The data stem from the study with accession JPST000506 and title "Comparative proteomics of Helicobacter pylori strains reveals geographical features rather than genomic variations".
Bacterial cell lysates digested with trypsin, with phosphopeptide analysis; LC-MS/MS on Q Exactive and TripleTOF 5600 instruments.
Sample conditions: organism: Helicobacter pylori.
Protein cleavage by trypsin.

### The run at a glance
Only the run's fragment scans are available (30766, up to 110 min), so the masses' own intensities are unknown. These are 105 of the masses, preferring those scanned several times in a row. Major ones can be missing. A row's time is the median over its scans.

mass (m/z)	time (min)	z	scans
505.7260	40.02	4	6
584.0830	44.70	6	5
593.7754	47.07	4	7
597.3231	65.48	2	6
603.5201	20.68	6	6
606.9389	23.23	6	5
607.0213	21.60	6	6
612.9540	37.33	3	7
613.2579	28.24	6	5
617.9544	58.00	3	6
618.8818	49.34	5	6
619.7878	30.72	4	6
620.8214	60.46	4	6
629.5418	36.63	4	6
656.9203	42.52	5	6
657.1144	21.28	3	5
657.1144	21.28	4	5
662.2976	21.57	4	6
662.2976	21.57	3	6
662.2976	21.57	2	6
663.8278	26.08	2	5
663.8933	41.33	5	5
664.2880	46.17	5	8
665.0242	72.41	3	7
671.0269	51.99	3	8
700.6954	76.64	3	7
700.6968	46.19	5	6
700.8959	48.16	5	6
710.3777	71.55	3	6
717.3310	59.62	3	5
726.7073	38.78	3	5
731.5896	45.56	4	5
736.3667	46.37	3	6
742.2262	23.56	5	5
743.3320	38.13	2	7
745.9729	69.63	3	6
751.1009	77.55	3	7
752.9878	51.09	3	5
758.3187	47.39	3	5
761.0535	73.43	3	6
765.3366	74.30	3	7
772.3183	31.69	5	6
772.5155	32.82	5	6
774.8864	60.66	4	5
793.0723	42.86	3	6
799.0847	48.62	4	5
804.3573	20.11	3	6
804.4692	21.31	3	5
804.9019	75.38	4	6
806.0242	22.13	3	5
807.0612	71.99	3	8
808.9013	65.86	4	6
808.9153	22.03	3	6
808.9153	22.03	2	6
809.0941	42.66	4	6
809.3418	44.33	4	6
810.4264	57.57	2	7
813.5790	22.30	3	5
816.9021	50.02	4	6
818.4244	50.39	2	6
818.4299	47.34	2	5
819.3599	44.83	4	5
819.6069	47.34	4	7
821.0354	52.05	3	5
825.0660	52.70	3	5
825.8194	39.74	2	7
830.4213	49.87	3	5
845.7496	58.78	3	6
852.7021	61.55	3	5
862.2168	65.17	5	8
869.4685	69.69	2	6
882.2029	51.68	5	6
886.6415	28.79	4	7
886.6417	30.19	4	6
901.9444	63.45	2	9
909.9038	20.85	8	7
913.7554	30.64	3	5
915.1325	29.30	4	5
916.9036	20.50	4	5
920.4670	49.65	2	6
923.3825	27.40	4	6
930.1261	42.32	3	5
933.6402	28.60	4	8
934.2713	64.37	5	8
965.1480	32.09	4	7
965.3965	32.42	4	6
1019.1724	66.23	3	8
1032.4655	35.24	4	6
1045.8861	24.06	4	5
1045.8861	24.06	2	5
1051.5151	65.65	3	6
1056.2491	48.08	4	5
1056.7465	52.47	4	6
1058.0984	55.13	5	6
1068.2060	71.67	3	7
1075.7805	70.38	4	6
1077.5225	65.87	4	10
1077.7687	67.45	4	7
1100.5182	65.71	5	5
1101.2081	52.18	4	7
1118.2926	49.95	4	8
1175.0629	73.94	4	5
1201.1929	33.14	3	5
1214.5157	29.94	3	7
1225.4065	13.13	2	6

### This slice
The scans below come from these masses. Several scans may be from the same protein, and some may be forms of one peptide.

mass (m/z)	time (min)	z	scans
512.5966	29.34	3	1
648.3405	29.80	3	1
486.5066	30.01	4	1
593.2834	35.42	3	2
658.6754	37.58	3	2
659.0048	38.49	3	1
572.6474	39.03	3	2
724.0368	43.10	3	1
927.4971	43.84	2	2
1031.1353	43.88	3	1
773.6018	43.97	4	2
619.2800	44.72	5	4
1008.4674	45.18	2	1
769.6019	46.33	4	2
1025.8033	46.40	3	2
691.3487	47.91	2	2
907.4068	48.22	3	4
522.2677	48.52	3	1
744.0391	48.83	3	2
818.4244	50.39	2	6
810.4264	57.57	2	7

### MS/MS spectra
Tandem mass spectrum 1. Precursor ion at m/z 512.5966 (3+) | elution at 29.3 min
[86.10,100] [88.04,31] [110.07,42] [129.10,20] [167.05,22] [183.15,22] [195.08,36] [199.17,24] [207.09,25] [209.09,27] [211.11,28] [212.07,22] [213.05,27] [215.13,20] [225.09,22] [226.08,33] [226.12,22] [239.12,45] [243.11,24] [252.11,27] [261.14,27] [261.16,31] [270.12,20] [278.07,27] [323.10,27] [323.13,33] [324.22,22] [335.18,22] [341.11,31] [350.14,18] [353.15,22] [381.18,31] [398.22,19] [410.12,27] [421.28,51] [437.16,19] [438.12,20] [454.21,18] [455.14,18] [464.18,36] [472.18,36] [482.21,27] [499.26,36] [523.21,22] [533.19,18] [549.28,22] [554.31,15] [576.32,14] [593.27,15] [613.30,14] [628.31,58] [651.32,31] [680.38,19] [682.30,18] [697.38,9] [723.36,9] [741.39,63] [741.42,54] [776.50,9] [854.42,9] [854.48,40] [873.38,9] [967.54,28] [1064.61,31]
Candidate peptides: {"DNQNPLILETHNK": "90%"}
From: a variant or close relative of Glucose-6-phosphate 1-dehydrogenase (zwf, Q9ZKB2)
Ion assignments: 261.16 is y2 +NK, 398.22 is y3 +H, 499.26 is y4 +T, 628.31 is y5 +E, 741.39 is y6 +L, 854.48 is y7 +I, 967.54 is y8 +L, 1064.61 is y9 +P, 472.18 is b4, 682.30 is b6 +PL, 381.18 is y3-NH3, 212.07 is b2-H2O, 213.05 is b2-NH3, 341.11 is b3-NH3, 353.15 is THN internal, 86.10 is imm(L/I), 110.07 is imm(H)

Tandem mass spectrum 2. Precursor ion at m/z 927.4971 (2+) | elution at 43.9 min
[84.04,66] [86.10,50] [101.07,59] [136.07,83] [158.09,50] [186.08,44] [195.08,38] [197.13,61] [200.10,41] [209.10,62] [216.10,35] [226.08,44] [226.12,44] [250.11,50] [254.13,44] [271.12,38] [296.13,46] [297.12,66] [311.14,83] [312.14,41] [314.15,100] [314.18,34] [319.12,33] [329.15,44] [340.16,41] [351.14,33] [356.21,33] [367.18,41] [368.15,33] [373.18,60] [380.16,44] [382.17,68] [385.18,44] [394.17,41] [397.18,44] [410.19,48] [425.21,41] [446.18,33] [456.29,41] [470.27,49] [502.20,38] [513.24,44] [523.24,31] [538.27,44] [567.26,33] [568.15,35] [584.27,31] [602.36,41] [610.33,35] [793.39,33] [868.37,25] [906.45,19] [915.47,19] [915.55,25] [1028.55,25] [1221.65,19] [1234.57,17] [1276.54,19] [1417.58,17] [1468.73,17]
Candidate peptides: {"NAQAQAEILNQAEQVVK": "90%"}
From: Helicobacter outer membrane protein (HPATCC43504_01085, A0AAD1DB28)
Ion assignments: 602.36 is y5, 314.15 is b3 +NAQ, 385.18 is b4 +A, 513.24 is b5 +Q, 584.27 is b6 +A, 297.12 is b3-NH3, 368.15 is b4-NH3, 567.26 is b6-NH3, 158.09 is a2, 84.04 is imm(E-H2O), 86.10 is imm(L/I)

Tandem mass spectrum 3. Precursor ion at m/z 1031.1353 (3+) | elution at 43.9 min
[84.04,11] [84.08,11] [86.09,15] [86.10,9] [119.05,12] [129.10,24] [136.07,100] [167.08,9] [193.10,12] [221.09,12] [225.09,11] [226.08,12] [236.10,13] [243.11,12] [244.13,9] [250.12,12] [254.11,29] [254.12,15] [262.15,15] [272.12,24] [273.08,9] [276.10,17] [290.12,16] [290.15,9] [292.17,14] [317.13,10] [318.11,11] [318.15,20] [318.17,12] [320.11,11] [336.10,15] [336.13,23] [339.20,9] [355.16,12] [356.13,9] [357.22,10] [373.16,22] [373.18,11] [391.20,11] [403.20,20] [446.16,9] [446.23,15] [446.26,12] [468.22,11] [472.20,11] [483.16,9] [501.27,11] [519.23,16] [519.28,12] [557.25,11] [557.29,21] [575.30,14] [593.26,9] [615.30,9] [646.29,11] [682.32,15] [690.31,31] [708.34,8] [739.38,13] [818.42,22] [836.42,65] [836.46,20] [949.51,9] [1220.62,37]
Candidate peptides: {"DGYM[+15.9949]QNGYYGSLQNYTPSSLPGYKEDK": "90%"}
From: Catalase (katA, P77872)
Ion assignments: 262.15 is y2 +DK, 519.28 is y4 +KE, 739.38 is y6 +GY, 836.42 is y7 +P, 949.51 is y8 +L, 1220.62 is y11 +PSS, 336.13 is b3 +DGY, 483.16 is b4 +M[+15.9949], 244.13 is y2-H2O, 373.16 is y3-H2O, 501.27 is y4-H2O, 818.42 is y7-H2O, 318.11 is b3-H2O, 84.04 is imm(E-H2O), 86.09 is imm(L/I), 136.07 is imm(Y)

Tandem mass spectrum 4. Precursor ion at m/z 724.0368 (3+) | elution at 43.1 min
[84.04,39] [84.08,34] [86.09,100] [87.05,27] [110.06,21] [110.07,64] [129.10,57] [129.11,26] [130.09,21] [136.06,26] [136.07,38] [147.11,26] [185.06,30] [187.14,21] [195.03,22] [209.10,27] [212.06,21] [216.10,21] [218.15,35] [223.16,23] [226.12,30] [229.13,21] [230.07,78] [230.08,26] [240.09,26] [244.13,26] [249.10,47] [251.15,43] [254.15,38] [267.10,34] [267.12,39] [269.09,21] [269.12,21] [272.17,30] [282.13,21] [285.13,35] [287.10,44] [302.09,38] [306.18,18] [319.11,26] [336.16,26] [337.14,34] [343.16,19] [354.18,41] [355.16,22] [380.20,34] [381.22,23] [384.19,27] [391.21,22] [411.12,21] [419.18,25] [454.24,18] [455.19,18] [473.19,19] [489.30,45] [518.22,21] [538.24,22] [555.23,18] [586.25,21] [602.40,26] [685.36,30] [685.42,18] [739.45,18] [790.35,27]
Candidate peptides: {"DNGIGM[+15.9949]DKNDLIEHLGTIAK": "90%"}
From: Chaperone protein HtpG (htpG, P56116)
Ion assignments: 218.15 is y2 +AK, 489.30 is y5 +GTI, 602.40 is y6 +L, 739.45 is y7 +H, 287.10 is b3 +DNG, 269.09 is b3-H2O, 586.25 is b11-H2O++, 84.04 is imm(E-H2O), 84.08 is imm(K-NH3), 86.09 is imm(L/I), 87.05 is imm(N), 110.07 is imm(H)

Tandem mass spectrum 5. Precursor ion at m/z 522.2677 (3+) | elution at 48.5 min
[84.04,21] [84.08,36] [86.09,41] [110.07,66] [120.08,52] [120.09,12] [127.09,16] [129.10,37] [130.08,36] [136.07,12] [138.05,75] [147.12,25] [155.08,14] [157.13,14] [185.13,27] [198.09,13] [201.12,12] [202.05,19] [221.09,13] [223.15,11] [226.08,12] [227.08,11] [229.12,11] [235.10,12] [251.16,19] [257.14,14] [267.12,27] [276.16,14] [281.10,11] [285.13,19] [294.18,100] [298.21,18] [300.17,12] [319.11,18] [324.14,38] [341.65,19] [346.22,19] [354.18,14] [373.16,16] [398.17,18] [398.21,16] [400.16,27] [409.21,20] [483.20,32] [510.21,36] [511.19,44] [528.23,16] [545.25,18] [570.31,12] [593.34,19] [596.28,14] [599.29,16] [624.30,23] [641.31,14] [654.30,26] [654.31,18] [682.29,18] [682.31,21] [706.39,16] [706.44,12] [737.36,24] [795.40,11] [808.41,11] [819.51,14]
Candidate peptides: {"AM[+15.9949]QDFHLIALDFK": "90%"}
From: a variant or close relative of Pyridoxamine 5'-phosphate oxidase (HPATCC43504_01425, A0AAD1DFF4)
Ion assignments: 147.12 is y1 +K, 294.18 is y2 +F, 409.21 is y3 +D, 593.34 is y5 +AL, 819.51 is y7 +LI, 130.08 is y1-NH3, 155.08 is b2-CH4SO, 84.08 is imm(K-NH3), 86.09 is imm(L/I), 110.07 is imm(H)

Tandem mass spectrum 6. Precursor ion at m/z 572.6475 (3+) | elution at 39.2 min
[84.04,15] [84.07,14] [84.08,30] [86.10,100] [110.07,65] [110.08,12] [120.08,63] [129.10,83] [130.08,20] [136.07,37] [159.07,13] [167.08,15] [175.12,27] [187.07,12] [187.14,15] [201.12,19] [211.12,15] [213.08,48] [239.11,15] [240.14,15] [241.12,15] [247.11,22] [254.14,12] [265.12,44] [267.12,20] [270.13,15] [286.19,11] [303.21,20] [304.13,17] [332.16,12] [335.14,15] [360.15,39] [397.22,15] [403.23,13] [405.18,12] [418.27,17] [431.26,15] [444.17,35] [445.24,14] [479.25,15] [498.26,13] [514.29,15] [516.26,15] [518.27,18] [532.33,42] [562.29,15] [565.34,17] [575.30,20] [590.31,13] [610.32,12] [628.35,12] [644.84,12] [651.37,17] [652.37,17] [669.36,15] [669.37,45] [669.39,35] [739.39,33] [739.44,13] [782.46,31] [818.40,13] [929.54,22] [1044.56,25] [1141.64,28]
Candidate peptides: {"DAIKFPDFIHTQKR": "99%"}
From: Catalase (katA, P77872)
Ion assignments: 175.12 is y1 +R, 303.21 is y2 +K, 669.37 is y5 +HTQ, 782.46 is y6 +I, 929.54 is y7 +F, 1044.56 is y8 +D, 644.84 is y10++ +FP, 187.07 is b2 +DA, 286.19 is y2-NH3, 651.37 is y5-H2O, 562.29 is y9-H2O++, 84.04 is imm(Q-NH3), 86.10 is imm(L/I), 120.08 is imm(F)

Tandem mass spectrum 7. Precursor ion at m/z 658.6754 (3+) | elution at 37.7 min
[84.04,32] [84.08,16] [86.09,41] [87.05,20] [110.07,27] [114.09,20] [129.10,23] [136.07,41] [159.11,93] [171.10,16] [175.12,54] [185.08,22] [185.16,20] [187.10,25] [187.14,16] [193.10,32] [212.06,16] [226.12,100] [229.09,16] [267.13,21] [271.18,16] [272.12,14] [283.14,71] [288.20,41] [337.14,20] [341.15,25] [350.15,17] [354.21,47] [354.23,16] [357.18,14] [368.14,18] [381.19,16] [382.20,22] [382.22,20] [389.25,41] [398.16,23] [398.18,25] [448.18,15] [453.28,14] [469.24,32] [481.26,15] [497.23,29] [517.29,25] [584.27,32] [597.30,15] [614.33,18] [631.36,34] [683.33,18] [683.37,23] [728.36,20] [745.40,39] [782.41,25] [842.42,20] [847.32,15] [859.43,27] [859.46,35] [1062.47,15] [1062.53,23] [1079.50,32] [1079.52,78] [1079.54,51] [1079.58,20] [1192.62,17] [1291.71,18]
Candidate peptides: {"SVDPQGVVIGYNNNQTLR": "99%"}
From: a variant or close relative of Pyridoxamine 5'-phosphate oxidase (HPATCC43504_01425, A0AAD1DFF4)
Ion assignments: 288.20 is y2 +LR, 389.25 is y3 +T, 631.36 is y5 +NQ, 745.40 is y6 +N, 859.43 is y7 +N, 1079.52 is y9 +GY, 1192.62 is y10 +I, 187.10 is b2 +SV, 584.27 is b6, 683.33 is b7 +V, 782.41 is b8 +V, 271.18 is y2-NH3, 614.33 is y5-NH3, 728.36 is y6-NH3, 842.42 is y7-NH3, 159.11 is a2, 283.14 is PQG internal, 341.15 is DPQ internal, 87.05 is imm(N)

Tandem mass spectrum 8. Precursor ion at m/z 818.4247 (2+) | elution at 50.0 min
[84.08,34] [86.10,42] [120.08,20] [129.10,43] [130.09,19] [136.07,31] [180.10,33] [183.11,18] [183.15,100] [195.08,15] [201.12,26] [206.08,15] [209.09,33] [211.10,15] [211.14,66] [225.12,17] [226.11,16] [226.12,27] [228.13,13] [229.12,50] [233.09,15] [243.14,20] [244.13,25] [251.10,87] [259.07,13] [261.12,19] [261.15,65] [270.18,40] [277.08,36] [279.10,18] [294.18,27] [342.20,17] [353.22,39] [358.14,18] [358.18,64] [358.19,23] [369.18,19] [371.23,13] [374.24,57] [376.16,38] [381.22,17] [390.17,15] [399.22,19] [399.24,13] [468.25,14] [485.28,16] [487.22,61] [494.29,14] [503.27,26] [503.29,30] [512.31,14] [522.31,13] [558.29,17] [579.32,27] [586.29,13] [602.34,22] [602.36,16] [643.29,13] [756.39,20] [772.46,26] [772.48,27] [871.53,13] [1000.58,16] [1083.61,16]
Candidate peptides: {"DYPLM[+15.9949]EVGIVELNK": "99%"}
From: Catalase (katA, P77872)
Ion assignments: 261.15 is y2 +NK, 374.24 is y3 +L, 503.29 is y4 +E, 602.34 is y5 +V, 772.46 is y7 +GI, 871.53 is y8 +V, 1000.58 is y9 +E, 279.10 is b2 +DY, 376.16 is b3 +P, 130.09 is y1-NH3, 244.13 is y2-NH3, 358.14 is b3-H2O, 251.10 is a2, 270.18 is VGI internal, 358.18 is PLM[+15.9949] internal, 390.17 is LM[+15.9949]E internal, 399.22 is EVGI internal, 487.22 is PLM[+15.9949]E internal, 586.29 is PLM[+15.9949]EV internal, 84.08 is imm(K-NH3), 86.10 is imm(L/I), 136.07 is imm(Y)

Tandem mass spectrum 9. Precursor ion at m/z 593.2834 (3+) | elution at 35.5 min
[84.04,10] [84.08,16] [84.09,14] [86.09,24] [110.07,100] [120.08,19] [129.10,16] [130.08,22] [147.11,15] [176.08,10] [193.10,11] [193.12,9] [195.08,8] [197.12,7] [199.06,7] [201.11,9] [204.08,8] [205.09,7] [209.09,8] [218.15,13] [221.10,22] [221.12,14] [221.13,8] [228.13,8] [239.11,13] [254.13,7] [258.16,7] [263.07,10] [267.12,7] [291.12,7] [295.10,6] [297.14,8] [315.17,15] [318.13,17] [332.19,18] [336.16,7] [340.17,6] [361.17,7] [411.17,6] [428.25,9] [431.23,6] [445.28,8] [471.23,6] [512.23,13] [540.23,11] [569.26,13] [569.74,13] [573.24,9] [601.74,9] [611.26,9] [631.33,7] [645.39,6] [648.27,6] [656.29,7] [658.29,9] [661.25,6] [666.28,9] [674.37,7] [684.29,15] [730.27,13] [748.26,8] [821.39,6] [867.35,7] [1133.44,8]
Candidate peptides: {"HM[+15.9949]DGFGSHTFSLINAK": "90%"}
From: Catalase (katA, P77872)
Ion assignments: 218.15 is y2 +AK, 332.19 is y3 +N, 445.28 is y4 +I, 645.39 is y6 +SL, 661.25 is b6, 1133.44 is b10, 129.10 is y1-H2O, 315.17 is y3-NH3, 428.25 is y4-NH3, 730.27 is b7-H2O, 601.74 is b11-H2O++, 658.29 is b12-H2O++, 86.09 is imm(L/I), 120.08 is imm(F)

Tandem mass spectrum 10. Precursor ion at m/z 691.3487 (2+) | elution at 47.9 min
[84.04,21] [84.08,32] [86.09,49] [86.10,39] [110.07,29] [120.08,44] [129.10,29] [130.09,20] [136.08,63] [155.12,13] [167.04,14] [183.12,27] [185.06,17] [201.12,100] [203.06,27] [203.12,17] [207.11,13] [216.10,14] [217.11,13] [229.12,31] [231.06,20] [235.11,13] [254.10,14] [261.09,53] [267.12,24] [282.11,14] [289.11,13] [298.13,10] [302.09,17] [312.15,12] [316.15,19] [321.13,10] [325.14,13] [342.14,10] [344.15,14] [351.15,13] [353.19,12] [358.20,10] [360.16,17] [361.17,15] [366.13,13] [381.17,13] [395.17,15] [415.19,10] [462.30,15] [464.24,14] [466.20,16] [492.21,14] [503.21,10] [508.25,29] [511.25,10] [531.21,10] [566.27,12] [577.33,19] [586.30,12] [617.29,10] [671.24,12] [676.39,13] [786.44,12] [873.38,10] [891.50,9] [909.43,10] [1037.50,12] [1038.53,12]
Candidate peptides: {"DDIFSQVDTTLK": "90%"}
From: Flagellar hook-associated protein 2 (fliD, P96786)
Ion assignments: 462.30 is y4, 577.33 is y5 +D, 676.39 is y6 +V, 891.50 is y8 +SQ, 231.06 is b2 +DD, 344.15 is b3 +I, 129.10 is y1-H2O, 130.09 is y1-NH3, 786.44 is y7-H2O, 316.15 is a3, 84.04 is imm(Q-NH3), 84.08 is imm(K-NH3), 86.09 is imm(L/I), 120.08 is imm(F)

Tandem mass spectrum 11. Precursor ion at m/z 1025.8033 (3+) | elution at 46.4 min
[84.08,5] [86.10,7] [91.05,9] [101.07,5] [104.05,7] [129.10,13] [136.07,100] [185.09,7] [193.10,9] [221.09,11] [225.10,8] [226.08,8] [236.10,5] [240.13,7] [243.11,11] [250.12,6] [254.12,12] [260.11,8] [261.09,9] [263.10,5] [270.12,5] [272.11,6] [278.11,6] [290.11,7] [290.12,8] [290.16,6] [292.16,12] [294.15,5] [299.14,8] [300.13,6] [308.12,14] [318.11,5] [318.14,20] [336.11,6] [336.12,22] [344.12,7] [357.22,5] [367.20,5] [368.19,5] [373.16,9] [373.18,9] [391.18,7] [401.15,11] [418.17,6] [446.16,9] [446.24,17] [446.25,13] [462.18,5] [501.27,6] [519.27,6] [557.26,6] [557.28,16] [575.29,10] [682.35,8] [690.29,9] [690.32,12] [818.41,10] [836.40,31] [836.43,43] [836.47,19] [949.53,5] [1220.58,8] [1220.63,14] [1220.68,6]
Relative to scan 3, this peptide measures about 16.00 Da lighter. Shared peaks include scan 3's b3, y4, y7 and y11.
Candidate peptides: {"DGYMQNGYYGSLQNYTPSSLPGYKEDK": "60%", "something unlisted": "40%"}
From: Catalase (katA, P77872), if the peptide is right
Ion assignments: 391.18 is y3 +EDK, 519.27 is y4 +K, 682.35 is y5 +Y, 836.40 is y7 +PG, 1220.63 is y11, 336.12 is b3 +DGY, 129.10 is y1-H2O, 373.18 is y3-H2O, 501.27 is y4-H2O, 818.41 is y7-H2O, 318.11 is b3-H2O, 308.12 is a3, 300.13 is QNG internal, 318.14 is PGY internal, 84.08 is imm(K-NH3), 86.10 is imm(L/I), 101.07 is imm(Q), 104.05 is imm(M), 136.07 is imm(Y)

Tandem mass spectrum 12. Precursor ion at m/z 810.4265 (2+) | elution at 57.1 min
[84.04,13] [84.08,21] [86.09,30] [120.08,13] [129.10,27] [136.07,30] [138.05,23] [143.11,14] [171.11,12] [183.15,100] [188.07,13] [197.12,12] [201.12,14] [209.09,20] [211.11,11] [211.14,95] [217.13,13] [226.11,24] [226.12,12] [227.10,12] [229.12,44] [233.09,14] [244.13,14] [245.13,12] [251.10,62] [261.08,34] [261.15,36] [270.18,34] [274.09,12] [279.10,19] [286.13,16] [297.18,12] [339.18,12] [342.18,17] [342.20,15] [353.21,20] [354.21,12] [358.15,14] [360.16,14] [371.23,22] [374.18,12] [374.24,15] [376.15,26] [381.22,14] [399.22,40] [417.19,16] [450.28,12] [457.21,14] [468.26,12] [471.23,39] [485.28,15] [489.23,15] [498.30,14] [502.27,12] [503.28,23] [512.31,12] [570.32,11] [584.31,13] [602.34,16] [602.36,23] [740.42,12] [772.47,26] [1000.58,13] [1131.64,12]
Compared with scan 8, this peptide measures about 16.00 Da lighter. Recurring here: scan 8's b2, b3, y2, y3, y4, y7 and y9.
Candidate peptides: {"DYPLMEVGIVELNK": "99%"}
From: Catalase (katA, P77872)
Ion assignments: 261.15 is y2 +NK, 374.24 is y3 +L, 503.28 is y4 +E, 602.36 is y5 +V, 772.47 is y7 +GI, 1000.58 is y9 +EV, 279.10 is b2 +DY, 376.15 is b3 +P, 489.23 is b4 +L, 244.13 is y2-NH3, 485.28 is y4-H2O, 261.08 is b2-H2O, 471.23 is b4-H2O, 251.10 is a2, 84.04 is imm(E-H2O), 136.07 is imm(Y)

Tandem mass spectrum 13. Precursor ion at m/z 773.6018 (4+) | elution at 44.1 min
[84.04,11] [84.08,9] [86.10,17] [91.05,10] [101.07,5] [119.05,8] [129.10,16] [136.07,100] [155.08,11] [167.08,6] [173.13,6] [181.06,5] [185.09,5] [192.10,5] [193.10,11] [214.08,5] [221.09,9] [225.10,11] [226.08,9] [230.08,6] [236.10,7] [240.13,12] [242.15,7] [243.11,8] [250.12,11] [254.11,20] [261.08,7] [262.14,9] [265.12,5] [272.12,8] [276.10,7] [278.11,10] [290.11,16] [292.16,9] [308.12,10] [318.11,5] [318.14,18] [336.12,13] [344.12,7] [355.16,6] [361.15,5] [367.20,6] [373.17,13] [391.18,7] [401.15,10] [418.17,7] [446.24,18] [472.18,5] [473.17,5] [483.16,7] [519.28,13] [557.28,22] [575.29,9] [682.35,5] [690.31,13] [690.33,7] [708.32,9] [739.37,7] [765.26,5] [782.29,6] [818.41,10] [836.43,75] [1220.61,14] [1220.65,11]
Same neutral mass as scan 3, in a different charge state and at about the same time. Shared peaks include that scan's b3, b4, y2, y4, y6, y7 and y11.
Candidate peptides: {"DGYM[+15.9949]QNGYYGSLQNYTPSSLPGYKEDK": "90%"}
From: Catalase (katA, P77872)
Ion assignments: 262.14 is y2 +DK, 391.18 is y3 +E, 519.28 is y4 +K, 682.35 is y5 +Y, 739.37 is y6 +G, 836.43 is y7 +P, 1220.61 is y11, 336.12 is b3 +DGY, 483.16 is b4 +M[+15.9949], 782.29 is b7 +QNG, 129.10 is y1-H2O, 373.17 is y3-H2O, 818.41 is y7-H2O, 318.11 is b3-H2O, 765.26 is b7-NH3, 308.12 is a3, 242.15 is LQ internal, 265.12 is YT internal, 276.10 is M[+15.9949]Q internal, 278.11 is NY internal, 318.14 is PGY internal, 446.24 is PGYK internal, 575.29 is PGYKE internal, 690.31 is PGYKED internal, 84.04 is imm(E-H2O), 84.08 is imm(K-NH3), 86.10 is imm(L/I), 101.07 is imm(Q), 136.07 is imm(Y)

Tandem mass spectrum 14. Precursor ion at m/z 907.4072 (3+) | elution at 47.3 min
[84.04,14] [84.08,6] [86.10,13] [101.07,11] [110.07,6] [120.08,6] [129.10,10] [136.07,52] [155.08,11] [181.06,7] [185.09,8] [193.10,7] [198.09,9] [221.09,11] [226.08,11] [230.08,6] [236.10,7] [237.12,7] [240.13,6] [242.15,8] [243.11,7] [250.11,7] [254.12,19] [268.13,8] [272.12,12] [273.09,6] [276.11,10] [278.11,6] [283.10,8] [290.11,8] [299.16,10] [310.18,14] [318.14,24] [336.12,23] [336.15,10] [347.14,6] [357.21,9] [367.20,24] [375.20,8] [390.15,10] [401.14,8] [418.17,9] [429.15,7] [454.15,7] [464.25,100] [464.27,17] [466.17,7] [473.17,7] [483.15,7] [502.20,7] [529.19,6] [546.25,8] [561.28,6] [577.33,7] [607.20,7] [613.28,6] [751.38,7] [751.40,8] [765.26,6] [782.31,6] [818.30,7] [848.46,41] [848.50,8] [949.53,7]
Candidate peptides: {"DGYM[+15.9949]QNGYYGSLQNYTPSSLPGYK as its M+1 isotope": "40%", "DGYM[+15.9949]QN[+0.9840]GYYGSLQNYTPSSLPGYK": "30%", "DGYM[+15.9949]QNGYYGSLQN[+0.9840]YTPSSLPGYK": "10%", "something unlisted": "20%"}
A deamidated peptide is hard to tell from a heavier isotope of the unmodified one.
From: Catalase (katA, P77872)
Ion assignments (best match): 310.18 is y2 +YK, 367.20 is y3 +G, 464.25 is y4 +P, 577.33 is y5 +L, 751.40 is y7 +SS, 848.46 is y8 +P, 336.12 is b3 +DGY, 483.15 is b4 +M[+15.9949], 272.12 is PSS internal, 318.14 is PGY internal, 84.04 is imm(Q-NH3), 84.08 is imm(K-NH3), 86.10 is imm(L/I), 101.07 is imm(Q), 136.07 is imm(Y)

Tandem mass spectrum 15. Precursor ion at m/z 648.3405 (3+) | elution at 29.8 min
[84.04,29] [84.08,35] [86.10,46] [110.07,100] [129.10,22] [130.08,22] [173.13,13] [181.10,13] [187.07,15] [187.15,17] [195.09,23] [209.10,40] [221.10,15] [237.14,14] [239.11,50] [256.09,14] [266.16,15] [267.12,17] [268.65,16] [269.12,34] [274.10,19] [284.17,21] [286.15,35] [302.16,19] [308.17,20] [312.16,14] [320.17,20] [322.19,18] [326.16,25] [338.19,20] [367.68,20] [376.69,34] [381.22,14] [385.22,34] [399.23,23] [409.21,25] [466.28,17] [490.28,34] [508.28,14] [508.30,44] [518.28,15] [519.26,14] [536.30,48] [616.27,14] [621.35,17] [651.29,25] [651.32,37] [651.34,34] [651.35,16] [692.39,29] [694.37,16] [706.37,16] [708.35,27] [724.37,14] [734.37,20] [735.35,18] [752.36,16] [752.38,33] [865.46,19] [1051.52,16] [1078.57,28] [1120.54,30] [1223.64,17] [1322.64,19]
Candidate peptides: {"ERLHDTIGESLAHVTHK": "90%"}
From: Catalase (katA, P77872)
Ion assignments: 284.17 is y2 +HK, 385.22 is y3 +T, 621.35 is y5 +HV, 692.39 is y6 +A, 1078.57 is y10, 286.15 is b2 +ER, 399.23 is b3 +L, 536.30 is b4 +H, 268.65 is b4++, 651.32 is b5 +D, 326.16 is b5++, 752.36 is b6 +T, 376.69 is b6++, 865.46 is b7 +I, 1051.52 is b9 +GE, 266.16 is y2-H2O, 466.28 is y4-H2O, 269.12 is b2-NH3, 381.22 is b3-H2O, 518.28 is b4-H2O, 735.35 is b6-NH3, 367.68 is b6-H2O++, 1120.54 is b10-H2O, 508.30 is a4, 724.37 is a6, 237.14 is HV internal, 256.09 is GES-H2O internal, 274.10 is GES internal, 308.17 is AHV internal, 84.04 is imm(E-H2O), 84.08 is imm(K-NH3), 86.10 is imm(L/I), 110.07 is imm(H)

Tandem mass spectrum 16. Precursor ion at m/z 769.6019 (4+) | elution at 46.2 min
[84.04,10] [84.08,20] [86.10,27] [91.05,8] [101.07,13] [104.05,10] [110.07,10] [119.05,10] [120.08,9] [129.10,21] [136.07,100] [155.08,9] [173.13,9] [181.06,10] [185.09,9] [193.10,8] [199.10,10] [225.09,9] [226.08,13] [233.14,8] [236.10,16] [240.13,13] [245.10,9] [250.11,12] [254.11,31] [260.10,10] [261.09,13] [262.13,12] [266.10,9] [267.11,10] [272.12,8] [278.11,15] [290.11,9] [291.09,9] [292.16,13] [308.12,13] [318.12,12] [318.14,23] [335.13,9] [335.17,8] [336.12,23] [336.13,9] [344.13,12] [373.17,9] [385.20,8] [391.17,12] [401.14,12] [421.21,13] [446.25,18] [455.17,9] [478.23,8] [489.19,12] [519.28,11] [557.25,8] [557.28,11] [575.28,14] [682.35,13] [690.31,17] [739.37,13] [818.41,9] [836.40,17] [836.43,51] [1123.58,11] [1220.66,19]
Compared with scan 13, this peptide measures about 16.00 Da lighter. The peaks in common include scan 13's b3, y4, y5, y6 and y7.
Candidate peptides: {"DGYMQNGYYGSLQNYTPSSLPGYKEDK": "60%", "something unlisted": "40%"}
From: Catalase (katA, P77872), if the peptide is right
Ion assignments: 519.28 is y4, 682.35 is y5 +Y, 739.37 is y6 +G, 836.43 is y7 +P, 1123.58 is y10 +SSL, 336.12 is b3 +DGY, 129.10 is y1-H2O, 373.17 is y3-H2O, 818.41 is y7-H2O, 446.25 is PGYK internal, 478.23 is GYKE internal, 86.10 is imm(L/I), 136.07 is imm(Y)

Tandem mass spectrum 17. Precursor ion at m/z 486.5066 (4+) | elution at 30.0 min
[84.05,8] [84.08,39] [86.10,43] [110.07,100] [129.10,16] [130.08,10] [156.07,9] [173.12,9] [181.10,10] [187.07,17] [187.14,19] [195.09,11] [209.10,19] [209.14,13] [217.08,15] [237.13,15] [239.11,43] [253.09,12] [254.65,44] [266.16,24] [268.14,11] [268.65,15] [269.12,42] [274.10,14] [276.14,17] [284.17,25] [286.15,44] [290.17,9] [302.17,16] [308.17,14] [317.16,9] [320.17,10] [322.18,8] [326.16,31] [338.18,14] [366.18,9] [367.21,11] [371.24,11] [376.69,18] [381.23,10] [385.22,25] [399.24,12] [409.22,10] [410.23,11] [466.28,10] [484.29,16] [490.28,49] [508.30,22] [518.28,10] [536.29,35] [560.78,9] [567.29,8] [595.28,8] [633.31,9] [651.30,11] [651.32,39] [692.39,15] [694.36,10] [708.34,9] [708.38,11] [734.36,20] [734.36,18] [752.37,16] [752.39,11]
The same neutral mass as scan 15, in a different charge state and at about the same time. Shared peaks include that scan's b4++, b5, b5++, b6, b6++, y2, y3 and y6.
Candidate peptides: {"ERLHDTIGESLAHVTHK": "90%"}
From: Catalase (katA, P77872)
Ion assignments: 284.17 is y2 +HK, 385.22 is y3 +T, 484.29 is y4 +V, 692.39 is y6 +AH, 286.15 is b2 +ER, 399.24 is b3 +L, 536.29 is b4 +H, 268.65 is b4++, 651.32 is b5 +D, 326.16 is b5++, 752.37 is b6 +T, 376.69 is b6++, 129.10 is y1-H2O, 130.08 is y1-NH3, 266.16 is y2-H2O, 367.21 is y3-H2O, 466.28 is y4-H2O, 302.17 is y5-H2O++, 338.18 is y6-NH3++, 268.14 is b2-H2O, 269.12 is b2-NH3, 381.23 is b3-H2O, 518.28 is b4-H2O, 633.31 is b5-H2O, 317.16 is b5-H2O++, 734.36 is b6-H2O, 560.78 is b10-H2O++, 371.24 is a3, 508.30 is a4, 209.10 is AH internal, 239.11 is TH internal, 322.18 is LAH internal, 366.18 is LHD internal, 409.22 is SLAH internal, 84.05 is imm(E-H2O), 84.08 is imm(K-NH3), 86.10 is imm(L/I), 110.07 is imm(H)

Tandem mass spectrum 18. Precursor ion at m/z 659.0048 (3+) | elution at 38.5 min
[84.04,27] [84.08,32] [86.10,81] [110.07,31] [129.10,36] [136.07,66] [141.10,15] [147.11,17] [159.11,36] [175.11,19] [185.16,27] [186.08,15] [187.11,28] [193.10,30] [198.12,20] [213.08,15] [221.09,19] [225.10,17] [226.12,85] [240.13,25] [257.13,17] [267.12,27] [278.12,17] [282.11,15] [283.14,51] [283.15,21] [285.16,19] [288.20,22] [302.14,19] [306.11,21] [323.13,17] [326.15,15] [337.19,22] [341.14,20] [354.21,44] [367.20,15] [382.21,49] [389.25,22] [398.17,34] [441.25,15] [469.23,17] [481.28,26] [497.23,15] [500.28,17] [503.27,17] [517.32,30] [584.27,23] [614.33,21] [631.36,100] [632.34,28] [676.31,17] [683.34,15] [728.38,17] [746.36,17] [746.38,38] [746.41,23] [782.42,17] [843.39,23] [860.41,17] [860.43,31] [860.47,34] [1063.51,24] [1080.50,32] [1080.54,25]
Relative to scan 7, the neutral mass is about 0.99 Da heavier. Recurring here: scan 7's b2, b6, b7, b8, y2, y3 and y5. Moved by the same mass: scan 7's y6 to 746.38, y7 to 860.43, y9 to 1080.50.
Candidate peptides: {"SVDPQGVVIGYNN[+0.9840]NQTLR": "80%", "SVDPQGVVIGYNNN[+0.9840]QTLR": "15%"}
Too few site-determining ions to place the modification firmly.
From: a variant or close relative of Pyridoxamine 5'-phosphate oxidase (HPATCC43504_01425, A0AAD1DFF4)
Ion assignments (best match): 288.20 is y2 +LR, 389.25 is y3 +T, 631.36 is y5 +NQ, 746.38 is y6 +N[+0.9840], 860.43 is y7 +N, 1080.50 is y9 +GY, 187.11 is b2 +SV, 302.14 is b3 +D, 584.27 is b6 +PQG, 683.34 is b7 +V, 782.42 is b8 +V, 500.28 is y4-NH3, 614.33 is y5-NH3, 728.38 is y6-H2O, 843.39 is y7-NH3, 1063.51 is y9-NH3, 159.11 is a2, 285.16 is QGV internal, 382.21 is PQGV internal, 398.17 is DPQG internal, 481.28 is PQGVV internal, 84.04 is imm(Q-NH3), 86.10 is imm(L/I)

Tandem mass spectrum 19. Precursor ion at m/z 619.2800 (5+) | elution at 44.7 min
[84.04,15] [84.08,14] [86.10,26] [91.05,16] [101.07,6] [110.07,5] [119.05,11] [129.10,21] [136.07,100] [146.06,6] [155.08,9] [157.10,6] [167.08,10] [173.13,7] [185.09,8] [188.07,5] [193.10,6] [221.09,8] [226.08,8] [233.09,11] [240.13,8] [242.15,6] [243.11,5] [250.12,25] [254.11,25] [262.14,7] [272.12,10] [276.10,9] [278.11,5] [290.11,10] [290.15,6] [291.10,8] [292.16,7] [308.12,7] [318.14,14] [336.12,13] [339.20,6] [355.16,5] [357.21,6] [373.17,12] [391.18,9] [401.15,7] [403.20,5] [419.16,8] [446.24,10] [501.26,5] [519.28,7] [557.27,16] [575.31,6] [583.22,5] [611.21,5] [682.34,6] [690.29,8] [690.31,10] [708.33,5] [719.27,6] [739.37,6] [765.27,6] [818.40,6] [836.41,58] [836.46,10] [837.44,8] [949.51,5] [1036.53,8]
Candidate peptides: {"DGYM[+15.9949]QN[+0.9840]GYYGSLQNYTPSSLPGYKEDK": "40%", "DGYM[+15.9949]QNGYYGSLQNYTPSSLPGYKEDK as its M+1 isotope": "35%", "DGYM[+15.9949]QNGYYGSLQN[+0.9840]YTPSSLPGYKEDK": "10%", "something unlisted": "15%"}
A deamidated peptide is hard to tell from a heavier isotope of the unmodified one.
From: Catalase (katA, P77872)
Ion assignments (best match): 262.14 is y2 +DK, 391.18 is y3 +E, 519.28 is y4 +K, 682.34 is y5 +Y, 739.37 is y6 +G, 836.41 is y7 +P, 949.51 is y8 +L, 1036.53 is y9 +S, 336.12 is b3 +DGY, 611.21 is b5 +M[+15.9949]Q, 129.10 is y1-H2O, 373.17 is y3-H2O, 501.26 is y4-H2O, 818.40 is y7-H2O, 419.16 is b4-CH4SO, 308.12 is a3, 254.11 is PSS-H2O internal, 272.12 is PSS internal, 318.14 is PGY internal, 446.24 is PGYK internal, 84.08 is imm(K-NH3), 86.10 is imm(L/I), 101.07 is imm(Q), 136.07 is imm(Y)

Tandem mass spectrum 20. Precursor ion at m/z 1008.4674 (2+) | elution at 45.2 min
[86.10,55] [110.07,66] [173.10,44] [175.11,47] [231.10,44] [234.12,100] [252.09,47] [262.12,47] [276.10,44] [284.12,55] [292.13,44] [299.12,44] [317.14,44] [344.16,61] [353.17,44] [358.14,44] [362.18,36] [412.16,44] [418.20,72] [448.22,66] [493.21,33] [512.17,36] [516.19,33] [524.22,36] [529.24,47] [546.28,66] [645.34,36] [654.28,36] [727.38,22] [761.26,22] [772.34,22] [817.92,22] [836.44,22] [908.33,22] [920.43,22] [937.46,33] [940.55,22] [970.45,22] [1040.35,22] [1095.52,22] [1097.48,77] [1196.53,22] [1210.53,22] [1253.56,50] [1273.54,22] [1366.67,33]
Candidate peptides: {"NFVSDSLGVC[+57.0215]YEVQGGER": "90%"}
From: Helicobacter outer membrane protein (HPATCC43504_01085, A0AAD1DB28)
Ion assignments: 418.20 is y4, 546.28 is y5 +Q, 645.34 is y6 +V, 937.46 is y8 +YE, 1097.48 is y9 +C[+57.0215], 1196.53 is y10 +V, 1253.56 is y11 +G, 1366.67 is y12 +L, 262.12 is b2 +NF, 448.22 is b4 +VS, 529.24 is y5-NH3, 920.43 is y8-NH3, 344.16 is b3-NH3, 234.12 is a2

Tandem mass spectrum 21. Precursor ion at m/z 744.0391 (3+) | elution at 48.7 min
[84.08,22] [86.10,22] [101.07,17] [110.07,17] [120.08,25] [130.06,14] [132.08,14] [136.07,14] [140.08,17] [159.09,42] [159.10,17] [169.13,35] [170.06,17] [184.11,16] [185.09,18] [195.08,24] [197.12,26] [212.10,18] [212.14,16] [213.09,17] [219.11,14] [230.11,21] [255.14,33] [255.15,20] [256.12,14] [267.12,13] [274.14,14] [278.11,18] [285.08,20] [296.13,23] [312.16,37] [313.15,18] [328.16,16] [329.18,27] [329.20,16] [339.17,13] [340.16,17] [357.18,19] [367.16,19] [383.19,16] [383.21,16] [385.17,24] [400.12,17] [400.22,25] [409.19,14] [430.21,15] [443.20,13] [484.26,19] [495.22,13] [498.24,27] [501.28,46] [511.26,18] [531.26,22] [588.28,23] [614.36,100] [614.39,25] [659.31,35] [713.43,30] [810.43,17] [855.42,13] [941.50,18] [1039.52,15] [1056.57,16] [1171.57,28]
Candidate peptides: {"QTTAFGAPVWDDNNVITAGPR": "90%"}
From: Catalase (katA, P77872)
Ion assignments: 400.22 is y4, 501.28 is y5 +T, 614.36 is y6 +I, 713.43 is y7 +V, 941.50 is y9 +NN, 1171.57 is y11 +DD, 255.14 is y2-NH3, 312.16 is y3-NH3, 810.43 is y8-NH3, 1039.52 is y10-NH3, 212.10 is b2-H2O, 213.09 is b2-NH3, 313.15 is b3-H2O, 385.17 is b4-NH3, 531.26 is b5-H2O, 588.28 is b6-H2O, 659.31 is b7-H2O, 855.42 is b9-H2O, 101.07 is a1, 219.11 is AF internal, 328.16 is NNV internal, 86.10 is imm(L/I), 120.08 is imm(F)

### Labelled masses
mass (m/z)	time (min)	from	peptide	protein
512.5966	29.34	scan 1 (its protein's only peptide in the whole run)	DNQNPLILETHNK	a variant or close relative of zwf (rests on one peptide)
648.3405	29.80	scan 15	ERLHDTIGESLAHVTHK	katA
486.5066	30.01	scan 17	ERLHDTIGESLAHVTHK	katA
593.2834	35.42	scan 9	HM[+15.9949]DGFGSHTFSLINAK	katA
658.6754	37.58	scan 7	SVDPQGVVIGYNNNQTLR	a variant or close relative of Pyridoxamine 5'-phosphate oxidase (A0AAD1DFF4)
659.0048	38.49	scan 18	SVDPQGVVIGYNN[+0.9840]NQTLR (site uncertain)	a variant or close relative of Pyridoxamine 5'-phosphate oxidase (A0AAD1DFF4)
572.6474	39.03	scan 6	DAIKFPDFIHTQKR	katA
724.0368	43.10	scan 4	DNGIGM[+15.9949]DKNDLIEHLGTIAK	htpG
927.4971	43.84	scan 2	NAQAQAEILNQAEQVVK	Helicobacter outer membrane protein (A0AAD1DB28)
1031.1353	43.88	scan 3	DGYM[+15.9949]QNGYYGSLQNYTPSSLPGYKEDK	katA
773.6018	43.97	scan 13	DGYM[+15.9949]QNGYYGSLQNYTPSSLPGYKEDK	katA
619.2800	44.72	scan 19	DGYM[+15.9949]QN[+0.9840]GYYGSLQNYTPSSLPGYKEDK (uncertain)	katA
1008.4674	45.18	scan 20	NFVSDSLGVC[+57.0215]YEVQGGER	Helicobacter outer membrane protein (A0AAD1DB28)
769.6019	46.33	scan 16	DGYMQNGYYGSLQNYTPSSLPGYKEDK (uncertain)	katA, if the peptide is right
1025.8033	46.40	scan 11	DGYMQNGYYGSLQNYTPSSLPGYKEDK (uncertain)	katA, if the peptide is right
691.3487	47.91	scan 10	DDIFSQVDTTLK	fliD
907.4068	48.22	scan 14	DGYM[+15.9949]QNGYYGSLQNYTPSSLPGYK as its M+1 isotope (uncertain)	katA
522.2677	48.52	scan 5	AM[+15.9949]QDFHLIALDFK	a variant or close relative of Pyridoxamine 5'-phosphate oxidase (A0AAD1DFF4)
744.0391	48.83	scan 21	QTTAFGAPVWDDNNVITAGPR	katA
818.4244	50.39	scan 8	DYPLM[+15.9949]EVGIVELNK	katA
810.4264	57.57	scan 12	DYPLMEVGIVELNK	katA

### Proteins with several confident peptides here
- Scans 2 and 20: 2 peptides of Helicobacter outer membrane protein (HPATCC43504_01085, A0AAD1DB28). These scans cover residues 337-353 and 361-378 of its 693 residues.
- Scans 3, 6, 8, 9, 12, 13, 14, 15, 17, 19 and 21: 7 peptides of Catalase (katA, P77872). These scans cover residues 8-28, 138-151, 192-207, 288-301, 369-395 and 442-458 of its 505 residues. Scans 11 and 16 may belong here too.
- Scans 5, 7 and 18: 2 peptides of Pyridoxamine 5'-phosphate oxidase (HPATCC43504_01425, A0AAD1DFF4) or of its close relatives.